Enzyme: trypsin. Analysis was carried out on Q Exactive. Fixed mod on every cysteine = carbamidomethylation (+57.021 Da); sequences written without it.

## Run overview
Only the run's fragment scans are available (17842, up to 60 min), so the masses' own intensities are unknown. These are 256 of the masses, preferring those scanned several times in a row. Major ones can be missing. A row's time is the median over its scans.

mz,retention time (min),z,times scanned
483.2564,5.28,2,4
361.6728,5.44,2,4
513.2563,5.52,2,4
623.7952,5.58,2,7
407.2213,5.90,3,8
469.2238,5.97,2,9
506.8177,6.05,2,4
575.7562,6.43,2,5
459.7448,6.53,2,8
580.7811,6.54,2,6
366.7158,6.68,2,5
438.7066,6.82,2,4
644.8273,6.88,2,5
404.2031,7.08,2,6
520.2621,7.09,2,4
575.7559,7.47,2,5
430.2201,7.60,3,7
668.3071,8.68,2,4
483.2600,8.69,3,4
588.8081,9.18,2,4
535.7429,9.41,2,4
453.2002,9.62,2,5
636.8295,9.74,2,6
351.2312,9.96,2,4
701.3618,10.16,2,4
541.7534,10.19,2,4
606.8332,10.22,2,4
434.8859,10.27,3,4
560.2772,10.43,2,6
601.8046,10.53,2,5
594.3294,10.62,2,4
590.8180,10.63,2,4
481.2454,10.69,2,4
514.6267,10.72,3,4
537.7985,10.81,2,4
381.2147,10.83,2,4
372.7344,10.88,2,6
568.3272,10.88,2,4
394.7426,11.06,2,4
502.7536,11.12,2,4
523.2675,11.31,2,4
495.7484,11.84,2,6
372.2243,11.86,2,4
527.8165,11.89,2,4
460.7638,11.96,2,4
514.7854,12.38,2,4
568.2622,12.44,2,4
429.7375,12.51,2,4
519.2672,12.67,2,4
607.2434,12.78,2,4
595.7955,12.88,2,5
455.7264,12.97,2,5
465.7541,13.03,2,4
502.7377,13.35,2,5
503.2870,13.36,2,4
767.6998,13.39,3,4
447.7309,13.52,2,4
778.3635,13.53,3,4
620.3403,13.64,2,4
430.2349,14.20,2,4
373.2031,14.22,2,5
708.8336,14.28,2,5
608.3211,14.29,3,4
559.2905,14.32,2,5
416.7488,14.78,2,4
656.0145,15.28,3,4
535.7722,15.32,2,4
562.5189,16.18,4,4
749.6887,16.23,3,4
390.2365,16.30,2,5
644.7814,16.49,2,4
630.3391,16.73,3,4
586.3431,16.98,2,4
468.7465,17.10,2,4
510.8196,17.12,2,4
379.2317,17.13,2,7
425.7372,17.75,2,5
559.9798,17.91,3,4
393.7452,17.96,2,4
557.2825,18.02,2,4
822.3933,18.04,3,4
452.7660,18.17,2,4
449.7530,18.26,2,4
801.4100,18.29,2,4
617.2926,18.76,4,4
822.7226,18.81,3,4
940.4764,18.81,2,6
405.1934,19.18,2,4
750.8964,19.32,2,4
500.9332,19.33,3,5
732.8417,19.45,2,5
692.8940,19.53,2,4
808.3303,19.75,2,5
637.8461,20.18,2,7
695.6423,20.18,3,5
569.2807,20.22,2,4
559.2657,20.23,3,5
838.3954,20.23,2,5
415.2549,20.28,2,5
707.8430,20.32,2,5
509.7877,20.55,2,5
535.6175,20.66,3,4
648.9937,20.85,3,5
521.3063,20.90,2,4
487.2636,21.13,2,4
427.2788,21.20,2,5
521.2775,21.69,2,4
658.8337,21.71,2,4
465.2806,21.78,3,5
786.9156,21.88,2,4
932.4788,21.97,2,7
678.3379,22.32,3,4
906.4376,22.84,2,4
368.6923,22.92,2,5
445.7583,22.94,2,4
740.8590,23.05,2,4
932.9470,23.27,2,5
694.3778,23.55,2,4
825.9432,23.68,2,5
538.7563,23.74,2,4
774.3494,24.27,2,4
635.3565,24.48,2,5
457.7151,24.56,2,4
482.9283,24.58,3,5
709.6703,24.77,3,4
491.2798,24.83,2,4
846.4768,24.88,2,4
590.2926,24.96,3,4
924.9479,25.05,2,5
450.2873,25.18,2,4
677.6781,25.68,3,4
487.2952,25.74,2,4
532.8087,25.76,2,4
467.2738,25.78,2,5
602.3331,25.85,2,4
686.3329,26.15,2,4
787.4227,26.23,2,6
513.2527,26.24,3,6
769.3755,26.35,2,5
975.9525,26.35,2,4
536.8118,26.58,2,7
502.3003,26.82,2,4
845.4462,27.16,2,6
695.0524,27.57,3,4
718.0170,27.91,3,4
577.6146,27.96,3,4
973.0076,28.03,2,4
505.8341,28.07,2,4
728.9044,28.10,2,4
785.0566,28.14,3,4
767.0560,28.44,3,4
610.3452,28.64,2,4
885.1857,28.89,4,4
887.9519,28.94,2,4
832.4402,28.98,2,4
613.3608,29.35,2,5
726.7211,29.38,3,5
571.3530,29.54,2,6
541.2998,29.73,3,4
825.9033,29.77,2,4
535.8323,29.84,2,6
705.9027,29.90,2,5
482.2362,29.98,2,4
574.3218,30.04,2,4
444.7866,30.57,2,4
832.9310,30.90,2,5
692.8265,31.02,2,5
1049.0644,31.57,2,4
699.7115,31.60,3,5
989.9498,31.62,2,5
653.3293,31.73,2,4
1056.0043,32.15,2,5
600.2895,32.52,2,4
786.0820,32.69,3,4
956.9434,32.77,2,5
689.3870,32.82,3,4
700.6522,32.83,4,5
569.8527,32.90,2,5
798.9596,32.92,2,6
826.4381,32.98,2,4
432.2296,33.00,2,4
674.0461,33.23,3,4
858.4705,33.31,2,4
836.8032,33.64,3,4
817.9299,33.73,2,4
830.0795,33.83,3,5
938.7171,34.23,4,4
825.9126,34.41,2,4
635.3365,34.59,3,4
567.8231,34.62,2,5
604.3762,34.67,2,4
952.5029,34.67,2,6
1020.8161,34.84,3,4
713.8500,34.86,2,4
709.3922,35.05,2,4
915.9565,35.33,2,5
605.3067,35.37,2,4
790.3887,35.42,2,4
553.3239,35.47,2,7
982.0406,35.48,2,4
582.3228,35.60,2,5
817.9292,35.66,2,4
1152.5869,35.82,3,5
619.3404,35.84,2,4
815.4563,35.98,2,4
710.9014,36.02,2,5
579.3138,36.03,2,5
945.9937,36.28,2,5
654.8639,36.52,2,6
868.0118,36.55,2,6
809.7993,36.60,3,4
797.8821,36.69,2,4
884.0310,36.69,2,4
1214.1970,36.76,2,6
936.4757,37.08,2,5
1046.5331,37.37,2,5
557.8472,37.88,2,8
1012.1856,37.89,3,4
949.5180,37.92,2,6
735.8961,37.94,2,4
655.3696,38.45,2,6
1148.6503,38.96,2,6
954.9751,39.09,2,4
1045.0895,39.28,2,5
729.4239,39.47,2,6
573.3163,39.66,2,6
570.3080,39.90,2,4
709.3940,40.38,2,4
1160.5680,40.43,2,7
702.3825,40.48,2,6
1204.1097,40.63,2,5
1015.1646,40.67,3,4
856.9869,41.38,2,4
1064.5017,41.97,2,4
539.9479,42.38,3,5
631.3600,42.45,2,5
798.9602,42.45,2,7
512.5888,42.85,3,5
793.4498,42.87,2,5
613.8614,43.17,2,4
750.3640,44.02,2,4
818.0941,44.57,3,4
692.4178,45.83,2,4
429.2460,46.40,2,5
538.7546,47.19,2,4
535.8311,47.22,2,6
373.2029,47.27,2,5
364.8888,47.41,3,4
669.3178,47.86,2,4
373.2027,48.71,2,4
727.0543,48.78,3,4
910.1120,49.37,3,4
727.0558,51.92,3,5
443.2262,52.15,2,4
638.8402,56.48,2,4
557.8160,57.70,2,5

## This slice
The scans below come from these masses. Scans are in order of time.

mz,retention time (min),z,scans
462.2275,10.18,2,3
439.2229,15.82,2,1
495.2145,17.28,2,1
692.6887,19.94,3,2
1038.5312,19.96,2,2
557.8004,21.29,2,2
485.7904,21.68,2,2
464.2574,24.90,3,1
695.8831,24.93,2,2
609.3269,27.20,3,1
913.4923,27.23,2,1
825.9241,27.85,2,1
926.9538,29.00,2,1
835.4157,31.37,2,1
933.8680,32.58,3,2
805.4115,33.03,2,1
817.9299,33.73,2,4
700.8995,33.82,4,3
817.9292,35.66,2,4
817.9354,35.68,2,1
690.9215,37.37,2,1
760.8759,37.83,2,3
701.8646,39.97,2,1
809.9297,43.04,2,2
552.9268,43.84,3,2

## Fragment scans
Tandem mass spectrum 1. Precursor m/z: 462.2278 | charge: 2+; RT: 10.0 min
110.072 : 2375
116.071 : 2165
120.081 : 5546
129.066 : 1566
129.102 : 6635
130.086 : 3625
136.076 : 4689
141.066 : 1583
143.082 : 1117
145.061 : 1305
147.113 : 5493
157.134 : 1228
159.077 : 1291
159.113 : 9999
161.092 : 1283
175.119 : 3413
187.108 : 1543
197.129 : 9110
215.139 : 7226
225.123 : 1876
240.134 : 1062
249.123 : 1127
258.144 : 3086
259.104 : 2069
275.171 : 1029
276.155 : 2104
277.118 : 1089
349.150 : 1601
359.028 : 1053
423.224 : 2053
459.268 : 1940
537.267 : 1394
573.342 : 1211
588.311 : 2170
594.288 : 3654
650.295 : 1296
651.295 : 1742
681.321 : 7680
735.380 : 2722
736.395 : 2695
Fragment ions: {"immonium F": 120.081, "y1-H2O+": 129.102, "y1-NH3+": 130.086, "y1+": 147.113, "a2+": 215.139, "b2-H2O+": 225.123, "y2-H2O+": 258.144, "int(SGN)": 259.104, "y2+": 276.155, "y3+": 423.224, "y4+": 537.267, "y5+": 594.288, "y6+": 681.321}
What it could be: {"ELSGNFEK": 0.99}

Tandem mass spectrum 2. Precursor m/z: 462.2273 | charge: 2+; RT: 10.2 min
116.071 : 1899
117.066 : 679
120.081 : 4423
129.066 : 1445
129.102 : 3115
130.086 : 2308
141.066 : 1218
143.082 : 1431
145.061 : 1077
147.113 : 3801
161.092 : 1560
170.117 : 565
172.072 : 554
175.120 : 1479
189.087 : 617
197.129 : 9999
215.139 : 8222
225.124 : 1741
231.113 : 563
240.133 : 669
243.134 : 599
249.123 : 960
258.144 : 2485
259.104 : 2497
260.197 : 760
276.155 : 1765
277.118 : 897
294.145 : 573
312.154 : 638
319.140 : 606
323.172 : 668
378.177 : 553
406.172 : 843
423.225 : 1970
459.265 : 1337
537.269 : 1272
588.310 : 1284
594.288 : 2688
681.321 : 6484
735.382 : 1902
Same precursor as scan 1 and at about the same time. The peaks in common include scan 1's y1+, y2+, y3+, y4+, y5+ and y6+.
Fragment ions: {"int(SG-CO)": 117.066, "immonium F": 120.081, "y1-H2O+": 129.102, "y1-NH3+": 130.086, "int(SG)": 145.061, "y1+": 147.113, "int(GN)": 172.072, "a2+": 215.139, "b2-H2O+": 225.124, "b2+": 243.134, "int(FE-CO)": 249.123, "y2-H2O+": 258.144, "int(SGN)": 259.104, "y2+": 276.155, "int(FE)": 277.118, "b3-H2O+": 312.154, "int(GNF)": 319.140, "int(SGNF)": 406.172, "y3+": 423.225, "y4+": 537.269, "y5+": 594.288, "y6+": 681.321}
What it could be: {"ELSGNFEK": 0.99}

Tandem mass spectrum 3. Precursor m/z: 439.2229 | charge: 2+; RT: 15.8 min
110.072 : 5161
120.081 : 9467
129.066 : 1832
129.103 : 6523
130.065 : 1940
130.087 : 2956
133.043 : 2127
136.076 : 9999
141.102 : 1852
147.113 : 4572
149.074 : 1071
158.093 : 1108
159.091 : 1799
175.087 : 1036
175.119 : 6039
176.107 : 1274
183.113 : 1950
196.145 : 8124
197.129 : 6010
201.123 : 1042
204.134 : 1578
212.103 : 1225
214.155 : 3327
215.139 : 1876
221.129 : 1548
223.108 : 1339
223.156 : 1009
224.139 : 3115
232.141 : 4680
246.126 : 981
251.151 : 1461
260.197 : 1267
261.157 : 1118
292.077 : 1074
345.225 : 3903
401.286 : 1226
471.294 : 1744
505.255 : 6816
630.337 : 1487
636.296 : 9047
Fragment ions: {"immonium C(cam)": 133.043, "y1-NH3+": 158.093, "y1+": 175.119, "a2+": 214.155, "b2-H2O+": 224.139, "y2+": 232.141, "y3+": 345.225, "y4+": 505.255, "y5+": 636.296}
What it could be: {"QLMCLGR": 0.99}

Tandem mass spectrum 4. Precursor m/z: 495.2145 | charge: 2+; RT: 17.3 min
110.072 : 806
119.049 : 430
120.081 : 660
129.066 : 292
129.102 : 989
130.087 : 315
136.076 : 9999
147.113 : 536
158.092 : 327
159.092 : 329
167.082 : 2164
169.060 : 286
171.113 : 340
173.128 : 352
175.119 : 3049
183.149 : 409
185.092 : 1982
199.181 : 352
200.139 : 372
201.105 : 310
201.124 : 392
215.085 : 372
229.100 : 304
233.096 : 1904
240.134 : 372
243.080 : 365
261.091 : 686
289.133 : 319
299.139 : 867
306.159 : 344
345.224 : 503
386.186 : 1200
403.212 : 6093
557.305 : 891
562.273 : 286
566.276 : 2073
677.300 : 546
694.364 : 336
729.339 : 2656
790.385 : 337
Fragment ions: {"immonium Y": 136.076, "y1-NH3+": 158.092, "y1+": 175.119, "int(PM-CO)": 201.105, "int(PM)": 229.100, "a2+": 233.096, "b2-H2O+": 243.080, "b2+": 261.091, "y2-NH3+": 289.133, "y2+": 306.159, "y3-NH3+": 386.186, "y3+": 403.212, "y4+": 566.276, "y5+": 729.339}
What it could be: {"EMYYPMR": 0.99}

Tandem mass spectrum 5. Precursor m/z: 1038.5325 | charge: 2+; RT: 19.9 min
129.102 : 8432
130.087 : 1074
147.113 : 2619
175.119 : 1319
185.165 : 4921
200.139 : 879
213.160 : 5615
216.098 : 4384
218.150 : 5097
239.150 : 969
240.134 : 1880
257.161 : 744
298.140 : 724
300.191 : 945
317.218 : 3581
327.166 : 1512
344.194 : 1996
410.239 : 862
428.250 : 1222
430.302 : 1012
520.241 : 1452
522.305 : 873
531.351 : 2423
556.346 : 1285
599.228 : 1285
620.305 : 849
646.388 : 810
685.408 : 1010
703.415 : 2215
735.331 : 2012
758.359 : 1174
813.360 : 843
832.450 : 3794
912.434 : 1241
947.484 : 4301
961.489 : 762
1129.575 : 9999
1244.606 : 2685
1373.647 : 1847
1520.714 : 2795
Fragment ions: -
What it could be: unknown

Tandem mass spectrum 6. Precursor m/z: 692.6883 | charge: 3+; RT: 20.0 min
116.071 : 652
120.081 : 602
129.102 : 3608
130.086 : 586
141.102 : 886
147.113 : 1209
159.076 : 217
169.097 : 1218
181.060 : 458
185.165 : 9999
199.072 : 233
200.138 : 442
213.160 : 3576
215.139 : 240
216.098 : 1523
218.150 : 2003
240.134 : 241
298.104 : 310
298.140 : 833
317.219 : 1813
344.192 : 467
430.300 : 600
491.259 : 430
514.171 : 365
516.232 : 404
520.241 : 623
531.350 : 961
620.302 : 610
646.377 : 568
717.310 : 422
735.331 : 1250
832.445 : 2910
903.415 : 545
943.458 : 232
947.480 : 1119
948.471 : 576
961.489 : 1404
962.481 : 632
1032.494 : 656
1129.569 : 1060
Fragment ions: -
What it could be: no reliable match

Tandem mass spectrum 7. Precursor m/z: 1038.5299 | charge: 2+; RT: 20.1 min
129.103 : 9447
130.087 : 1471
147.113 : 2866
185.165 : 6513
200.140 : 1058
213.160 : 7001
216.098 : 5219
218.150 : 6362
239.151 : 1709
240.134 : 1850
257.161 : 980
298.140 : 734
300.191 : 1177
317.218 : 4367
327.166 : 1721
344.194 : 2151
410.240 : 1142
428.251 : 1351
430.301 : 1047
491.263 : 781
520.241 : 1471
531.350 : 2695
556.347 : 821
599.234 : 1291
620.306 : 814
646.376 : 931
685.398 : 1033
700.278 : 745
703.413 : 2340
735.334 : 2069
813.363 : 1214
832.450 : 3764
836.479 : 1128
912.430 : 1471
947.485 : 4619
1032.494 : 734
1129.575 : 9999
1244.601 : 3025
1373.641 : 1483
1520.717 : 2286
Fragment ions: -
What it could be: no reliable match

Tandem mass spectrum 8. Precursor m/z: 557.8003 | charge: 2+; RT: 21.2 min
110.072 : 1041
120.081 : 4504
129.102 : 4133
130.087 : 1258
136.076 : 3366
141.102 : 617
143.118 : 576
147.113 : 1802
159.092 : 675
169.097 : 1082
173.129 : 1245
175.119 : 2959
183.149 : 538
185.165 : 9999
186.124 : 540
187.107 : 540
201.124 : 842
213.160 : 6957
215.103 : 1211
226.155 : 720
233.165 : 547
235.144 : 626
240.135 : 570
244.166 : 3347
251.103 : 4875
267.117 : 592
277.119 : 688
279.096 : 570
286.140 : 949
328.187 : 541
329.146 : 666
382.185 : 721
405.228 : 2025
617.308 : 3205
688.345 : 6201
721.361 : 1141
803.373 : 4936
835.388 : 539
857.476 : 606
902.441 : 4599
Fragment ions: {"int(AP-CO)": 141.102, "int(AP)": 169.097, "y1+": 175.119, "a2+": 185.165, "int(VD-CO)": 187.107, "b2+": 213.160, "int(VD)": 215.103, "int(VDA)": 286.140, "int(LVD)": 328.187, "y3+": 405.228, "y5+": 617.308, "y6+": 688.345, "y7+": 803.373, "y8+": 902.441}
What it could be: {"VLVDAPDMVR": 0.99}

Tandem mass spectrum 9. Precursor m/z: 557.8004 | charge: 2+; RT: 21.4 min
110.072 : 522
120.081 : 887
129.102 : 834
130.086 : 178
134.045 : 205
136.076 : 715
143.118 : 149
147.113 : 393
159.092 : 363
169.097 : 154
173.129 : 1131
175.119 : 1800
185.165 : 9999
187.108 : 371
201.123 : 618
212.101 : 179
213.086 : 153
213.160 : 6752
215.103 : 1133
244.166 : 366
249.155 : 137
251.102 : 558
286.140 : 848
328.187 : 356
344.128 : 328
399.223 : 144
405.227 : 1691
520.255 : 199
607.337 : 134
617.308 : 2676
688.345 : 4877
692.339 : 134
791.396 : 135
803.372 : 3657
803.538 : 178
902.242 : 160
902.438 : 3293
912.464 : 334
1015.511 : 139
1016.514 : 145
The same precursor as scan 8 and at about the same time. Recurring here: scan 8's b2+, y1+, y3+, y5+, y6+, y7+ and y8+.
Fragment ions: {"int(AP)": 169.097, "y1+": 175.119, "a2+": 185.165, "int(VD-CO)": 187.108, "int(PD)": 213.086, "b2+": 213.160, "int(VD)": 215.103, "int(VDA)": 286.140, "int(LVD)": 328.187, "int(PDM)": 344.128, "int(LVDA)": 399.223, "y3+": 405.227, "y4+": 520.255, "y5+": 617.308, "y6+": 688.345, "y7+": 803.372, "y8+": 902.438}
What it could be: {"VLVDAPDMVR": 0.99}

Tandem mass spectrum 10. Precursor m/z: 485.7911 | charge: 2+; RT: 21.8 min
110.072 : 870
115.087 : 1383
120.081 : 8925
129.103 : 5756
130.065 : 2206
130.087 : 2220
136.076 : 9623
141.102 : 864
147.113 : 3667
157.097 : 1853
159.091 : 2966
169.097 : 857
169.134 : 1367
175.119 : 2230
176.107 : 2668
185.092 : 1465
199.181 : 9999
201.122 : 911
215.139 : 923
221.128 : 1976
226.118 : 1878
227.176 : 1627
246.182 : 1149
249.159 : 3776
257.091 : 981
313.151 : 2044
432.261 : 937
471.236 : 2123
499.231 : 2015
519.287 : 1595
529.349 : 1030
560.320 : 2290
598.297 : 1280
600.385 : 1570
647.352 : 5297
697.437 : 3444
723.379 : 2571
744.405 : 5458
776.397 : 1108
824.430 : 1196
Fragment ions: {"y1-H2O+": 129.103, "y1-NH3+": 130.087, "y1+": 147.113, "immonium W": 159.091, "a2+": 199.181, "b2+": 227.176, "y2+": 246.182, "int(PSAG)": 313.151, "y3+": 432.261, "int(PSAGW)": 499.231, "y5+": 560.320, "int(PSAGWV)": 598.297, "y6+": 647.352, "y7+": 744.405}
What it could be: {"LLPSAGWVK": 0.95}

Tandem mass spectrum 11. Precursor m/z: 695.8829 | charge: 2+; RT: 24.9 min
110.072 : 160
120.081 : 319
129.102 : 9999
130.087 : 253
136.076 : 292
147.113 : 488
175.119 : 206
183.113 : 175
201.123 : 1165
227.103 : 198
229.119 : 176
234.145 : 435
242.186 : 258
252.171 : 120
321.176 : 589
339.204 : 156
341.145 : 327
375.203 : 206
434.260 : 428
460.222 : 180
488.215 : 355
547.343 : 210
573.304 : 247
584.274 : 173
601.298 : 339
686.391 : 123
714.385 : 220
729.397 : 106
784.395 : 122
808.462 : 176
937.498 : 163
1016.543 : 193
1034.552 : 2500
Fragment ions: {"immonium F": 120.081, "y1-H2O+": 129.102, "y1-NH3+": 130.087, "y1+": 147.113, "a2+": 201.123, "b2+": 229.119, "y2+": 234.145, "y3+": 321.176, "b3-H2O+": 339.204, "int(PEN)": 341.145, "int(NFL)": 375.203, "y4+": 434.260, "int(PENF)": 488.215, "y5+": 547.343, "int(PENFL)": 601.298, "int(PENFLL)": 714.385, "y7+": 808.462, "y8+": 937.498, "y9-H2O+": 1016.543, "y9+": 1034.552}
What it could be: {"DLKPENFLLSSK": 0.99}

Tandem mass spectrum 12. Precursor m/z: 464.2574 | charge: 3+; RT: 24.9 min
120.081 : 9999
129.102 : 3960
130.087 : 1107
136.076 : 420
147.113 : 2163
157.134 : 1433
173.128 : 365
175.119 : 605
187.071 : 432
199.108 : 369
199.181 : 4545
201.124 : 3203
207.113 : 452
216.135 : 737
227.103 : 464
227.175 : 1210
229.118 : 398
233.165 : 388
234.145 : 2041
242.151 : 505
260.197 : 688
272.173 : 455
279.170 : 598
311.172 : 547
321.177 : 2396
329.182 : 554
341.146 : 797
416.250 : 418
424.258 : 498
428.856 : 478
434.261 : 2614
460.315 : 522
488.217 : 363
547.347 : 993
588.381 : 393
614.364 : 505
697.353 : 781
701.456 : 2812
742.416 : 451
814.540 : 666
Same neutral mass as scan 11, in a different charge state and at about the same time. Shared peaks include scan 11's b2+, y1+, y2+, y3+, y4+ and y5+.
Fragment ions: {"immonium F": 120.081, "y1-H2O+": 129.102, "y1-NH3+": 130.087, "y1+": 147.113, "int(PE-CO)": 199.108, "int(LL-CO)": 199.181, "a2+": 201.124, "y2-H2O+": 216.135, "int(PE)": 227.103, "int(LL)": 227.175, "b2+": 229.118, "y2+": 234.145, "y3+": 321.177, "int(PEN)": 341.146, "y4-H2O+": 416.250, "y4+": 434.261, "int(PENF)": 488.217, "y5+": 547.347, "b6+": 697.353}
What it could be: {"DLKPENFLLSSK": 0.99}

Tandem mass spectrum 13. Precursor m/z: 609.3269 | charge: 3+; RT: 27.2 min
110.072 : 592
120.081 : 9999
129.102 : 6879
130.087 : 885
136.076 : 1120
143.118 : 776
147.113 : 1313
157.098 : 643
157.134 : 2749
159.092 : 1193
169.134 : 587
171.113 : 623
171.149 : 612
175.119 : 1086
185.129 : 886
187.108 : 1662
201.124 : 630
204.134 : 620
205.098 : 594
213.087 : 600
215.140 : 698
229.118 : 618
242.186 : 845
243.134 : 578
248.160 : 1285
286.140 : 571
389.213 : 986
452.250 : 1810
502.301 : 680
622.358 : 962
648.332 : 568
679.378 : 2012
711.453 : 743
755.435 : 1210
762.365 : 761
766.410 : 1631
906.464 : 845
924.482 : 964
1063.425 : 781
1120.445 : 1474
Fragment ions: {"immonium F": 120.081, "y1-H2O+": 129.102, "y1-NH3+": 130.087, "int(GL-CO)": 143.118, "y1+": 147.113, "int(GL)": 171.113, "int(VE-CO)": 201.124, "int(FG)": 205.098, "int(VE)": 229.118, "b2+": 242.186, "y2+": 248.160, "int(DGL)": 286.140, "y4+": 452.250, "y6+": 622.358, "y7+": 679.378, "b7+": 755.435, "y8+": 766.410, "y10-H2O+": 906.464, "y10+": 924.482}
What it could be: {"LKVEDGLFGTSGGIGFTK": 0.99}

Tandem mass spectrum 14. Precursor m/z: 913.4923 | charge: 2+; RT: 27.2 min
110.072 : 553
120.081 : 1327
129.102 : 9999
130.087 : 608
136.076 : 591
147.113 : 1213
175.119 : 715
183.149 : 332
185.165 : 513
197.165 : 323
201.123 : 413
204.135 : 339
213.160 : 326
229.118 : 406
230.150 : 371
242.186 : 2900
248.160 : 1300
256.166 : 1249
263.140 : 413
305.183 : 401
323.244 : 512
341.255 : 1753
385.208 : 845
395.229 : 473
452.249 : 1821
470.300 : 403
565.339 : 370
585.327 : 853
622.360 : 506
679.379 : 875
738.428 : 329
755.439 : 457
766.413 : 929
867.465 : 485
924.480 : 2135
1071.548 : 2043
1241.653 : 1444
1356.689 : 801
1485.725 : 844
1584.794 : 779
The same neutral mass as scan 13, at another charge and at about the same time. The peaks in common include that scan's b7+, y1+, y2+, y4+, y6+, y7+, y8+ and y10+.
Fragment ions: {"immonium F": 120.081, "y1-H2O+": 129.102, "y1-NH3+": 130.087, "y1+": 147.113, "int(VE-CO)": 201.123, "int(VE)": 229.118, "y2-H2O+": 230.150, "b2+": 242.186, "y2+": 248.160, "b3-H2O+": 323.244, "b3+": 341.255, "y3+": 395.229, "y4+": 452.249, "b4+": 470.300, "y5+": 565.339, "b5+": 585.327, "y6+": 622.360, "y7+": 679.379, "b7+": 755.439, "y8+": 766.413, "y9+": 867.465, "y10+": 924.480, "y11+": 1071.548, "y13+": 1241.653, "y14+": 1356.689, "y15+": 1485.725, "y16+": 1584.794}
What it could be: {"LKVEDGLFGTSGGIGFTK": 0.99}

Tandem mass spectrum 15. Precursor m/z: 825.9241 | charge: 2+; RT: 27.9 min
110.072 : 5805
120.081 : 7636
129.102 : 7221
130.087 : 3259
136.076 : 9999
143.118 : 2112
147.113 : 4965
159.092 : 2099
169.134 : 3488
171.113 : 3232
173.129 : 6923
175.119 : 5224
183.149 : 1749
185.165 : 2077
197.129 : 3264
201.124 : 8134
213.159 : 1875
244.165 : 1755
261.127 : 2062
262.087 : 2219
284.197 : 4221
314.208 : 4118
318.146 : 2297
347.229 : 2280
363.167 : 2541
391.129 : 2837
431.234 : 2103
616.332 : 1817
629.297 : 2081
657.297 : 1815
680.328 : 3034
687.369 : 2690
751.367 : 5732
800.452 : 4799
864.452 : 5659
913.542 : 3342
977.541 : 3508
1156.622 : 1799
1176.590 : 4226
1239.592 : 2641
Fragment ions: {"y1-H2O+": 129.102, "y1-NH3+": 130.087, "a2+": 143.118, "y1+": 147.113, "b2+": 171.113, "b3+": 284.197, "int(GLM(ox))": 318.146, "y3+": 347.229, "int(M(ox)NE)": 391.129, "b4+": 431.234, "y6-CH4SO+": 616.332, "b6-NH3+": 657.297, "y6+": 680.328, "y7-CH4SO+": 687.369, "y7+": 751.367, "y8-CH4SO+": 800.452, "y8+": 864.452, "y9-CH4SO+": 913.542, "y9+": 977.541, "y11-CH4SO+": 1156.622}
What it could be: {"IGLM(ox)NEILAAM(ox)DTVK": 0.99}

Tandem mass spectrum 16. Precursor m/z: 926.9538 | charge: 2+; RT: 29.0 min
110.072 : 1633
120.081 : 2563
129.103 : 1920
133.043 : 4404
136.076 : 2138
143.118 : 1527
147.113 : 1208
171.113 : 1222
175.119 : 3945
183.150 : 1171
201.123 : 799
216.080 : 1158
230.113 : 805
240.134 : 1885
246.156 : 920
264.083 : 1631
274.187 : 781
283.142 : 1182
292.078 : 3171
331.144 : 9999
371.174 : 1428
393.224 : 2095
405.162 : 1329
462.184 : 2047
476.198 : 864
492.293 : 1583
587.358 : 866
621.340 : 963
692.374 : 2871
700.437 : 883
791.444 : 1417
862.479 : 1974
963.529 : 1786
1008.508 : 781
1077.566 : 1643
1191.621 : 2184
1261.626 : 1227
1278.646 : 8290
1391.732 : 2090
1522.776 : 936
Fragment ions: {"immonium F": 120.081, "immonium C(cam)": 133.043, "a2+": 143.118, "b2+": 171.113, "y1+": 175.119, "int(IS)": 201.123, "y2+": 246.156, "int(CM-CO)": 264.083, "int(CM)": 292.078, "b3+": 331.144, "y3+": 393.224, "int(CMI)": 405.162, "b4+": 462.184, "y4+": 492.293, "y5+": 621.340, "y6+": 692.374, "y7+": 791.444, "y8+": 862.479, "y9+": 963.529, "y10+": 1077.566, "y11+": 1191.621, "y12-NH3+": 1261.626, "y12+": 1278.646, "y13+": 1391.732, "y14+": 1522.776}
What it could be: {"AVCMISNNTAVAEVFAR": 0.99}

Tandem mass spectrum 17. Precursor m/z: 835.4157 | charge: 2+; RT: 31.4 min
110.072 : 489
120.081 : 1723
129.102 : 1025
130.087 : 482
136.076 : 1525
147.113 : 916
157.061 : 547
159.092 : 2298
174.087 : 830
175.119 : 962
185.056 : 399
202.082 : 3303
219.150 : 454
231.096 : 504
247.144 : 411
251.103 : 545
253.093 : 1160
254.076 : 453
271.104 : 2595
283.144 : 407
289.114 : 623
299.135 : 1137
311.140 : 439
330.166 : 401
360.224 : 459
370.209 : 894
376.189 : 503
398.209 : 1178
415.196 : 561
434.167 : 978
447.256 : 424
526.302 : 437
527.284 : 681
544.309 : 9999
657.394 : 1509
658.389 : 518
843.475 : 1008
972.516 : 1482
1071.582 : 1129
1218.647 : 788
Fragment ions: {"immonium F": 120.081, "y1-H2O+": 129.102, "y1-NH3+": 130.087, "immonium Y": 136.076, "y1+": 147.113, "immonium W": 159.092, "a2+": 174.087, "b2-NH3+": 185.056, "b2+": 202.082, "int(FV-CO)": 219.150, "int(FV)": 247.144, "int(SY)": 251.103, "b3-H2O+": 271.104, "int(YF-CO)": 283.144, "b3+": 289.114, "int(PSN)": 299.135, "int(YF)": 311.140, "y3+": 360.224, "int(FVE)": 376.189, "int(VEW)": 415.196, "b4-H2O+": 434.167, "y4+": 447.256, "y5-H2O+": 526.302, "y5-NH3+": 527.284, "y5+": 544.309, "y6+": 657.394, "y7+": 843.475, "y8+": 972.516, "y9+": 1071.582, "y10+": 1218.647}
What it could be: {"NSSYFVEWIPSNVK": 0.99}

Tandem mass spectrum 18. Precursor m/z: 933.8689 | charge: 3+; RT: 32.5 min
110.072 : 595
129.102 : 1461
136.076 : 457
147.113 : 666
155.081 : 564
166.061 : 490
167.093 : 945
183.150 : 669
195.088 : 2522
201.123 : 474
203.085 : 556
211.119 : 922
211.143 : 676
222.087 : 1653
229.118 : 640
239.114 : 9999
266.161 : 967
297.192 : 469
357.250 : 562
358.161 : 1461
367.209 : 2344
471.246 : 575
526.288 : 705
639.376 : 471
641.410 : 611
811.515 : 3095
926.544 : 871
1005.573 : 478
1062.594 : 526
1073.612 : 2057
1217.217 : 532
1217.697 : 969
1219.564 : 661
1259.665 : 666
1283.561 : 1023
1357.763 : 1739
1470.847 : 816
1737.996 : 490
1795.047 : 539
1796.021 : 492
Fragment ions: {"immonium H": 110.072, "y1-H2O+": 129.102, "y1+": 147.113, "int(GP)": 155.081, "int(PL-CO)": 183.150, "int(LS)": 201.123, "a2+": 211.119, "int(PL)": 211.143, "int(VE)": 229.118, "b2+": 239.114, "int(HK)": 266.161, "y3+": 357.250, "b3+": 367.209, "int(PLSVE)": 526.288, "int(PLSVEL)": 639.376, "y5+": 641.410, "y7+": 811.515, "y8+": 926.544, "b9+": 1005.573, "b10+": 1062.594, "y9+": 1073.612, "y12+": 1357.763, "y13+": 1470.847, "y16+": 1737.996}
What it could be: {"THKPLSVELGPGILGNIFDGIQRPLK": 0.90}

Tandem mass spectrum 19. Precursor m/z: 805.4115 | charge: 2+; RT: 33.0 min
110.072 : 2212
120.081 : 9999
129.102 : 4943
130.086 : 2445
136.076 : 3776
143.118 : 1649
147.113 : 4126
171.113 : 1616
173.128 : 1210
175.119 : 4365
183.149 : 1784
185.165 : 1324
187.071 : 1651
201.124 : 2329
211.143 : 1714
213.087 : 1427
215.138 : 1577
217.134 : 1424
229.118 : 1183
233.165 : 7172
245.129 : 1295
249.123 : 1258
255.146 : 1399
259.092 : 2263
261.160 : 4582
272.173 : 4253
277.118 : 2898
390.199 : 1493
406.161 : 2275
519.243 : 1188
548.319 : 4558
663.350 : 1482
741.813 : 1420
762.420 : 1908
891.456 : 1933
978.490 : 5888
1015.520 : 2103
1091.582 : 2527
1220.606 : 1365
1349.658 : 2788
Fragment ions: {"immonium F": 120.081, "immonium Y": 136.076, "int(LS-CO)": 173.128, "y1+": 175.119, "int(LP-CO)": 183.149, "int(LS)": 201.124, "int(LP)": 211.143, "int(EV)": 229.118, "a2+": 233.165, "int(FE-CO)": 249.123, "y2-NH3+": 255.146, "int(EE)": 259.092, "b2+": 261.160, "y2+": 272.173, "int(FE)": 277.118, "b3+": 390.199, "int(FEE)": 406.161, "b4+": 519.243, "y4+": 548.319, "y5+": 663.350, "y6+": 762.420, "y7+": 891.456, "y8+": 978.490, "y9+": 1091.582, "y10+": 1220.606, "y11+": 1349.658}
What it could be: {"IFEELSEVDYLPR": 0.99}

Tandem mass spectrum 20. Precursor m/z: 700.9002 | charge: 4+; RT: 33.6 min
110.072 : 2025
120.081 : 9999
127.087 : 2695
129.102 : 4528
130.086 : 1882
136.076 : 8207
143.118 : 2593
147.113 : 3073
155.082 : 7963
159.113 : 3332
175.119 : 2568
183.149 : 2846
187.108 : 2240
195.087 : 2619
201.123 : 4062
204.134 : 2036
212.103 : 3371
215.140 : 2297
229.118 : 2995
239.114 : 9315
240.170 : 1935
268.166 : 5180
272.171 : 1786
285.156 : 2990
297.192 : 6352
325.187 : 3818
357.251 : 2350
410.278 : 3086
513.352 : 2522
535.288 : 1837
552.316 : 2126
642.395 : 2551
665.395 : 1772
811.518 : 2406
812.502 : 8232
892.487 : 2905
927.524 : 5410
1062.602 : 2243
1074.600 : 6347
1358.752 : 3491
Against scan 18, this peptide measures about 0.99 Da heavier. The peaks in common include scan 18's b2+, b10+, y1+ and y3+. Moved by the same mass: that scan's y5+ to 642.395, y7+ to 812.502, y8+ to 927.524, y9+ to 1074.600, y12+ to 1358.752.
Fragment ions: {"immonium H": 110.072, "immonium F": 120.081, "int(GP-CO)": 127.087, "y1-H2O+": 129.102, "y1-NH3+": 130.086, "y1+": 147.113, "int(GP)": 155.082, "int(SV-CO)": 159.113, "int(SV)": 187.108, "int(LS)": 201.123, "int(GPG)": 212.103, "int(VE)": 229.118, "b2+": 239.114, "int(LGP)": 268.166, "int(LGN)": 285.156, "int(LGPG)": 325.187, "y3+": 357.251, "y4+": 513.352, "int(PGILGN)": 552.316, "y5+": 642.395, "y7+": 812.502, "b8+": 892.487, "y8+": 927.524, "b10+": 1062.602, "y9+": 1074.600, "y12+": 1358.752}
What it could be: {"THKPLSVELGPGILGNIFDGIQ(deam)RPLK": 0.90}

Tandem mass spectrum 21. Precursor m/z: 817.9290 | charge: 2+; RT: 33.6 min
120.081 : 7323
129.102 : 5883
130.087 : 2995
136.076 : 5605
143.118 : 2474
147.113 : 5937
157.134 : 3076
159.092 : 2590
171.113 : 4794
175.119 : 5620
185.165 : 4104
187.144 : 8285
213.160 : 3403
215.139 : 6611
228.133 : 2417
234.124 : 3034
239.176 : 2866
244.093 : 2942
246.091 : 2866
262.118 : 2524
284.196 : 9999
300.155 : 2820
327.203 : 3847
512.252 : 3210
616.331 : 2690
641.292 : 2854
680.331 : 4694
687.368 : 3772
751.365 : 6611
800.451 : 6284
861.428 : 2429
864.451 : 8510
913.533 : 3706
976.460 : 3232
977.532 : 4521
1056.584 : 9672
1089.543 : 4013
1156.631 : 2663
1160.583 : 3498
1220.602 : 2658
Against scan 15, the neutral mass is about 15.99 Da lighter. Recurring here: scan 15's b2+, b3+, y1+, y6+, y7+, y8+ and y9+.
Fragment ions: {"y1-H2O+": 129.102, "y1-NH3+": 130.087, "a2+": 143.118, "y1+": 147.113, "b2+": 171.113, "b3+": 284.196, "b5-NH3+": 512.252, "y6-CH4SO+": 616.331, "b6-NH3+": 641.292, "y6+": 680.331, "y7-CH4SO+": 687.368, "y7+": 751.365, "y8-CH4SO+": 800.451, "y8+": 864.451, "y9-CH4SO+": 913.533, "y9+": 977.532, "y10-NH3+": 1089.543}
What it could be: {"IGLMNEILAAM(ox)DTVK": 0.99}

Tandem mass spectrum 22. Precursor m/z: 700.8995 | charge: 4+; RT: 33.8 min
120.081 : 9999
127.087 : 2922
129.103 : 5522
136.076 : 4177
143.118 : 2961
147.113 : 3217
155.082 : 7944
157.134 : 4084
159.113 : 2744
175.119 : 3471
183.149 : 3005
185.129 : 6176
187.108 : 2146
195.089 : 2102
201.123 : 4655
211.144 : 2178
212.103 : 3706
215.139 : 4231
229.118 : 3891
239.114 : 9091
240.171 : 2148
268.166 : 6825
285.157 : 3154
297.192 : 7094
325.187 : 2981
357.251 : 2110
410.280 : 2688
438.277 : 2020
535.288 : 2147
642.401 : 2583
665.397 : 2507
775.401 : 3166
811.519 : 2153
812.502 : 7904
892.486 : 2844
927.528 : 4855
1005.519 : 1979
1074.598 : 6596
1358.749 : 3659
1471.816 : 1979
The same precursor as scan 20 and at about the same time. The peaks in common include scan 20's b8+, y1+, y3+, y5+, y7+, y8+, y9+ and y12+.
Fragment ions: {"immonium F": 120.081, "y1-H2O+": 129.103, "y1+": 147.113, "int(GPG)": 212.103, "b2+": 239.114, "int(LGP)": 268.166, "int(LGN)": 285.157, "int(LGPG)": 325.187, "y3+": 357.251, "y5+": 642.401, "y7+": 812.502, "b8+": 892.486, "y8+": 927.528, "y9+": 1074.598, "y12+": 1358.749, "y13+": 1471.816}
What it could be: {"THKPLSVELGPGILGNIFDGIQ(deam)RPLK": 0.80}

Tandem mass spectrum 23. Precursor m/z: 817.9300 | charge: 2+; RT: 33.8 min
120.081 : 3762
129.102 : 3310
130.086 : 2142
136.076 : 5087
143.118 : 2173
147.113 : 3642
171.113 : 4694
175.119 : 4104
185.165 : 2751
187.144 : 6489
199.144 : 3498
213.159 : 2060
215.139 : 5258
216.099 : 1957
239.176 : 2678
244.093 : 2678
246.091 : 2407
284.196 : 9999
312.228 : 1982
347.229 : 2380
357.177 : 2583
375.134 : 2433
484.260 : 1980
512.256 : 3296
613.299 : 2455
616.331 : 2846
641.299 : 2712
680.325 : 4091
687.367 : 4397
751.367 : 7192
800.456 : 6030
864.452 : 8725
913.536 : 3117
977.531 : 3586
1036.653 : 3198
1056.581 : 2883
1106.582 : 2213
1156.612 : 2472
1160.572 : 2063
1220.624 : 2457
Same precursor as scan 21 and at about the same time. Recurring here: that scan's b2+, b3+, y1+, y6+, y7+, y8+ and y9+.
Fragment ions: {"y1-H2O+": 129.102, "y1-NH3+": 130.086, "a2+": 143.118, "y1+": 147.113, "b2+": 171.113, "int(NE-CO)": 216.099, "int(NE)": 244.093, "int(MN)": 246.091, "b3+": 284.196, "y3+": 347.229, "int(NEI)": 357.177, "int(MNE)": 375.134, "b5-NH3+": 512.256, "y6-CH4SO+": 616.331, "b6-NH3+": 641.299, "y6+": 680.325, "y7-CH4SO+": 687.367, "y7+": 751.367, "y8-CH4SO+": 800.456, "y8+": 864.452, "y9-CH4SO+": 913.536, "y9+": 977.531, "y10+": 1106.582, "y11+": 1220.624}
What it could be: {"IGLMNEILAAM(ox)DTVK": 0.99}

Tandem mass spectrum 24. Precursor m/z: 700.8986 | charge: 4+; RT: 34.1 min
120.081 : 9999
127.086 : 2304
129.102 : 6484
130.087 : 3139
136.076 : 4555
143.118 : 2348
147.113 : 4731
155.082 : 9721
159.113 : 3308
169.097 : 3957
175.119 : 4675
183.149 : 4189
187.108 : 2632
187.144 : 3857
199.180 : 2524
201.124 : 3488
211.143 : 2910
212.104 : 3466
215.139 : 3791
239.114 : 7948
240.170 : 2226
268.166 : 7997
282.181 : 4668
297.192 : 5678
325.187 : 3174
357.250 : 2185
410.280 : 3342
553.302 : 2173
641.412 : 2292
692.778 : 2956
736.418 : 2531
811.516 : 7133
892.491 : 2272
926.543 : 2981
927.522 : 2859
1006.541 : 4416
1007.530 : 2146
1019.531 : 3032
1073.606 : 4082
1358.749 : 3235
Same precursor as scan 20. A modification may sit on another residue here, which would move the fragments between the two sites. Shared peaks include scan 20's b2+, b8+, y1+, y3+ and y12+.
Fragment ions: {"immonium F": 120.081, "y1-H2O+": 129.102, "y1-NH3+": 130.087, "y1+": 147.113, "int(GPG)": 212.104, "b2+": 239.114, "int(LGP)": 268.166, "int(LGPG)": 325.187, "y3+": 357.250, "int(PGILGN(deam))": 553.302, "y5+": 641.412, "y13++": 736.418, "y7+": 811.516, "b8+": 892.491, "y8+": 926.543, "y9+": 1073.606, "y12+": 1358.749}
What it could be: {"THKPLSVELGPGILGN(deam)IFDGIQRPLK": 0.85}

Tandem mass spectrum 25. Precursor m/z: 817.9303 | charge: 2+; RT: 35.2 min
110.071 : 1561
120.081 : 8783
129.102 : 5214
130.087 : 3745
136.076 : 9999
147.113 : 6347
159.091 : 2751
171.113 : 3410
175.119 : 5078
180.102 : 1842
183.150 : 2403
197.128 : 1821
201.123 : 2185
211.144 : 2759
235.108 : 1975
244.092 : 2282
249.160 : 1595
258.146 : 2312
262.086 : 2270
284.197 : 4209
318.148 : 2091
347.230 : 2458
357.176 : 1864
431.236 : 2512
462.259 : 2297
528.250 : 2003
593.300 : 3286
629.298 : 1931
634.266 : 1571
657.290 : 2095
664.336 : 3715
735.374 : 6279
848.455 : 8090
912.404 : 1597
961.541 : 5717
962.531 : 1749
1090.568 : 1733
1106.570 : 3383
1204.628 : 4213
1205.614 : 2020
The same precursor as scan 23. A modification may sit on another residue here, which would move the fragments between the two sites. The peaks in common include scan 23's b2+, b3+, y1+ and y3+.
Fragment ions: {"y1-H2O+": 129.102, "y1-NH3+": 130.087, "y1+": 147.113, "b2+": 171.113, "int(TV)": 201.123, "int(NE)": 244.092, "int(M(ox)N)": 262.086, "b3+": 284.197, "int(GLM(ox))": 318.148, "y3+": 347.230, "int(NEI)": 357.176, "b4+": 431.236, "y4+": 462.259, "b5-NH3+": 528.250, "y5+": 593.300, "b6-NH3+": 657.290, "y6+": 664.336, "y7+": 735.374, "y8+": 848.455, "y9+": 961.541, "y11+": 1204.628}
What it could be: {"IGLM(ox)NEILAAMDTVK": 0.99}

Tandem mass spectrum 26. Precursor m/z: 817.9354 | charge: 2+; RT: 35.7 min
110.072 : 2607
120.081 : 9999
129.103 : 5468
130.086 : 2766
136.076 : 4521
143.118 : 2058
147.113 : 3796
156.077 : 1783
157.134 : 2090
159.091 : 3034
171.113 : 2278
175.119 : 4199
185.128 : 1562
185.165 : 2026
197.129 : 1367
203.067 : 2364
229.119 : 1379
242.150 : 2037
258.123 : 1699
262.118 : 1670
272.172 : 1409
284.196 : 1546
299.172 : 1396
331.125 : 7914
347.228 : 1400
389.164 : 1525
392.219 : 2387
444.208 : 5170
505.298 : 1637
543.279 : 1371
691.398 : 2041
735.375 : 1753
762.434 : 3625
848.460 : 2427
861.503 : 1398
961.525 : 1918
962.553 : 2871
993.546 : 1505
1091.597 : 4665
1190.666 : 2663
Same precursor as scan 25 and at about the same time. The peaks in common include that scan's b2+, b3+, y1+, y3+, y7+, y8+ and y9+.
Fragment ions: {"y1-H2O+": 129.103, "y1-NH3+": 130.086, "a2+": 143.118, "y1+": 147.113, "b2+": 171.113, "b3+": 284.196, "y3+": 347.228, "y7+": 735.375, "y8+": 848.460, "y9+": 961.525}
What it could be: {"IGLM(ox)NEILAAMDTVK": 0.90}

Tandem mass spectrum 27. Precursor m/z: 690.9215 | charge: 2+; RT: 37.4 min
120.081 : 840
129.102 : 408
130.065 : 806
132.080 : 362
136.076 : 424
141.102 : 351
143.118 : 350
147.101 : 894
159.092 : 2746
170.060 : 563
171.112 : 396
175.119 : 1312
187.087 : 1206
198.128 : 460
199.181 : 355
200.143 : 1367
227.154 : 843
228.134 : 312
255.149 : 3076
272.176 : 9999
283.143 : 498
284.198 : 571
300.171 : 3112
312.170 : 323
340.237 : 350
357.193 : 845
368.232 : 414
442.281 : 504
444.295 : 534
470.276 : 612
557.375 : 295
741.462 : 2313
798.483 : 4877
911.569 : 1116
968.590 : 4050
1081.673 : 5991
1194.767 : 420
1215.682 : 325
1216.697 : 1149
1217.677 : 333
Fragment ions: {"int(LG-CO)": 143.118, "immonium W": 159.092, "int(LG)": 171.112, "y1+": 175.119, "int(GLG)": 228.134, "a2+": 272.176, "int(ILG)": 284.198, "b2+": 300.171, "a4+": 442.281, "y4+": 444.295, "b4+": 470.276, "y5+": 557.375, "y7+": 741.462, "y8+": 798.483, "y9+": 911.569, "y10+": 968.590, "y11+": 1081.673, "y12+": 1194.767}
What it could be: {"WILGLGPSLGIVR": 0.90, "WILGLGPSLGLVR": 0.10}
The I/L forms fit the peaks equally well.

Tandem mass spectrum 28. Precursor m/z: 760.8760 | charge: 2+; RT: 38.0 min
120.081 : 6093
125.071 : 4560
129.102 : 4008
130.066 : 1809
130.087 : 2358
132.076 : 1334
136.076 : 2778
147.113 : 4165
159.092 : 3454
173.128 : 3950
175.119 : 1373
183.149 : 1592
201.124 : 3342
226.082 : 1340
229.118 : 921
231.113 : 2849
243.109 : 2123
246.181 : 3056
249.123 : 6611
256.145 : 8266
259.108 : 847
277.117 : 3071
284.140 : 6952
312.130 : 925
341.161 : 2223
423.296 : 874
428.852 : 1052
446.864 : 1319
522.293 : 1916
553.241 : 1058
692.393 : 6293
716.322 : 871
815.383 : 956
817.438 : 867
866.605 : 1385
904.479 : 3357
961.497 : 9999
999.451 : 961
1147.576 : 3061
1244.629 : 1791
Fragment ions: {"immonium F": 120.081, "y1-H2O+": 129.102, "y1-NH3+": 130.087, "y1+": 147.113, "immonium W": 159.092, "int(EV-CO)": 201.124, "int(EV)": 229.118, "y2+": 246.181, "a2+": 249.123, "int(PW-CO)": 256.145, "b2-H2O+": 259.108, "b2+": 277.117, "int(PW)": 284.140, "int(PWG)": 341.161, "y4+": 522.293, "int(PWGPD)": 553.241, "y6+": 692.393, "y8+": 904.479, "y9+": 961.497, "b9+": 999.451, "y10+": 1147.576, "y11+": 1244.629}
What it could be: {"EFPWGPDGLFEVK": 0.99}

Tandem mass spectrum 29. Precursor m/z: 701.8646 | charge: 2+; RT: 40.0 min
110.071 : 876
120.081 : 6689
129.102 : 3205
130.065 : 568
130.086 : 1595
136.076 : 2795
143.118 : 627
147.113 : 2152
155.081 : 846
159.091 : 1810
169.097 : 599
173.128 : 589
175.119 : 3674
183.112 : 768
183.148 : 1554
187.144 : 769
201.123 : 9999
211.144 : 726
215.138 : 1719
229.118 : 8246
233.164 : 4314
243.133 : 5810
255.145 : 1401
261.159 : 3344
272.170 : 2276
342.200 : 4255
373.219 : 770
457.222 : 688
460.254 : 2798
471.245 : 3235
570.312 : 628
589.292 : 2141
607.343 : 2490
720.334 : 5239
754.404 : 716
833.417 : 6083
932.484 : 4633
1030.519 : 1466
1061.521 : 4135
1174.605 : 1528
Fragment ions: {"y1+": 175.119, "a2+": 201.123, "int(LE-CO)": 215.138, "b2+": 229.118, "int(LE)": 243.133, "y2-NH3+": 255.145, "y2+": 272.170, "b3+": 342.200, "y3+": 373.219, "y4+": 460.254, "b4+": 471.245, "b5+": 570.312, "y5+": 589.292, "y6+": 720.334, "y7+": 833.417, "y8+": 932.484, "b9+": 1030.519, "y9+": 1061.521, "y10+": 1174.605}
What it could be: {"DILEVLMESTPR": 0.99}

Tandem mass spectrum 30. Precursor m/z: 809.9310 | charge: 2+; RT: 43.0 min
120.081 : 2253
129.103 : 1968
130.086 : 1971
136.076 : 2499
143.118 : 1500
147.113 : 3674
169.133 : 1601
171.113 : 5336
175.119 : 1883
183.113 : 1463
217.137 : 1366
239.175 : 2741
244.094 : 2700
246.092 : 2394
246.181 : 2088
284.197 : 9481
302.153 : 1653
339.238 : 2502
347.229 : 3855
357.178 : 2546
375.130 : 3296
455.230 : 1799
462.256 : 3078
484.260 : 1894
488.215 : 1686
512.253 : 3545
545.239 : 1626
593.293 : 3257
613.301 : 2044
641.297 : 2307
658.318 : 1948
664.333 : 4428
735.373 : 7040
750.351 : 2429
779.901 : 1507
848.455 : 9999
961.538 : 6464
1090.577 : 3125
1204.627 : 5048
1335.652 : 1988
Compared with scan 21, this peptide measures about 16.00 Da lighter. The peaks in common include scan 21's b2+, b3+ and y1+. Moved by the same mass: that scan's y6+ to 664.333, y7+ to 735.373, y8+ to 848.455, y9+ to 961.538.
Fragment ions: {"y1-H2O+": 129.103, "y1-NH3+": 130.086, "a2+": 143.118, "y1+": 147.113, "b2+": 171.113, "int(NE)": 244.094, "int(MN)": 246.092, "y2+": 246.181, "b3+": 284.197, "int(GLM)": 302.153, "y3+": 347.229, "int(NEI)": 357.178, "int(MNE)": 375.130, "y4+": 462.256, "int(LMNE)": 488.215, "b5-NH3+": 512.253, "y5+": 593.293, "b6-NH3+": 641.297, "b6+": 658.318, "y6+": 664.333, "y7+": 735.373, "y8+": 848.455, "y9+": 961.538, "y10+": 1090.577, "y11+": 1204.627, "y12+": 1335.652}
What it could be: {"IGLMNEILAAMDTVK": 0.99}

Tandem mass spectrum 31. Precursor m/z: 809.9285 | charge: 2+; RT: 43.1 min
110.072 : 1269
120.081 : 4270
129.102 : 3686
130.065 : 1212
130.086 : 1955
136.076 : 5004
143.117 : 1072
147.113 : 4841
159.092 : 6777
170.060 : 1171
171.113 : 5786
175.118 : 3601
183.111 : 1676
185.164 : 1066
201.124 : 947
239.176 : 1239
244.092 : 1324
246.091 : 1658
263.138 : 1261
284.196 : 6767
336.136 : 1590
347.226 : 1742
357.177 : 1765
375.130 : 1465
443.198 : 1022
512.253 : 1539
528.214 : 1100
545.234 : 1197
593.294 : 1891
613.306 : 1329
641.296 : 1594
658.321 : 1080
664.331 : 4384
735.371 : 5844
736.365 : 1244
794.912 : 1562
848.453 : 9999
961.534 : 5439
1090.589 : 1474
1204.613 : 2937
Same precursor as scan 30 and at about the same time. Recurring here: scan 30's y3+, y5+, y6+, y7+, y8+, y9+, y10+ and y11+.
Fragment ions: {"y1-H2O+": 129.102, "y1-NH3+": 130.086, "a2+": 143.117, "y1+": 147.113, "b2+": 171.113, "int(TV-H2O)": 183.111, "int(TV)": 201.124, "int(NE)": 244.092, "int(MN)": 246.091, "b3+": 284.196, "y3+": 347.226, "int(NEI)": 357.177, "int(MNE)": 375.130, "b5-NH3+": 512.253, "y5+": 593.294, "b6-NH3+": 641.296, "b6+": 658.321, "y6+": 664.331, "y7+": 735.371, "y8+": 848.453, "y9+": 961.534, "y10+": 1090.589, "y11+": 1204.613}
What it could be: {"IGLMNEILAAMDTVK": 0.99}

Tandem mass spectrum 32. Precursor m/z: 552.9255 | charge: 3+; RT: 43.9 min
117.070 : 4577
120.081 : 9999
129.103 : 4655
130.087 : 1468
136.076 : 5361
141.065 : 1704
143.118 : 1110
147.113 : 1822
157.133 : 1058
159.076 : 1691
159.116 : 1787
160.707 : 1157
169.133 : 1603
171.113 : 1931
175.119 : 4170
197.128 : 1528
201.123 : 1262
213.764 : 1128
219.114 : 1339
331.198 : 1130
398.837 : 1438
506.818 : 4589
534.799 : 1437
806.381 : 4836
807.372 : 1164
Fragment ions: -
What it could be: unknown

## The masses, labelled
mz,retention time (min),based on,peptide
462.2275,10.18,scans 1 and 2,ELSGNFEK
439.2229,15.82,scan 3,QLMCLGR
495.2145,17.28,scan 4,EMYYPMR
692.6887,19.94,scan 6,unassigned
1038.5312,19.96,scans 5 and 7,unassigned
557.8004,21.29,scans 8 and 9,VLVDAPDMVR
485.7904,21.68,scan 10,LLPSAGWVK
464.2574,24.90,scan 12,DLKPENFLLSSK
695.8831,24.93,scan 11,DLKPENFLLSSK
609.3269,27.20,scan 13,LKVEDGLFGTSGGIGFTK
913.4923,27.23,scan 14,LKVEDGLFGTSGGIGFTK
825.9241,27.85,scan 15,IGLM(ox)NEILAAM(ox)DTVK
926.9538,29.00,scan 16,AVCMISNNTAVAEVFAR
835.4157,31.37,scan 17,NSSYFVEWIPSNVK
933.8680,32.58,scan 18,THKPLSVELGPGILGNIFDGIQRPLK
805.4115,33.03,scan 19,IFEELSEVDYLPR
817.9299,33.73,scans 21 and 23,IGLMNEILAAM(ox)DTVK
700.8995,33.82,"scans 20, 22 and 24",THKPLSVELGPGILGNIFDGIQ(deam)RPLK
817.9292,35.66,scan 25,IGLM(ox)NEILAAMDTVK
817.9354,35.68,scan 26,IGLM(ox)NEILAAMDTVK
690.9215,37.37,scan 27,WILGLGPSLGIVR
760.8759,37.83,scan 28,EFPWGPDGLFEVK
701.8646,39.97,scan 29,DILEVLMESTPR
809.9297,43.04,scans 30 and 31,IGLMNEILAAMDTVK
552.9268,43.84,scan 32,unassigned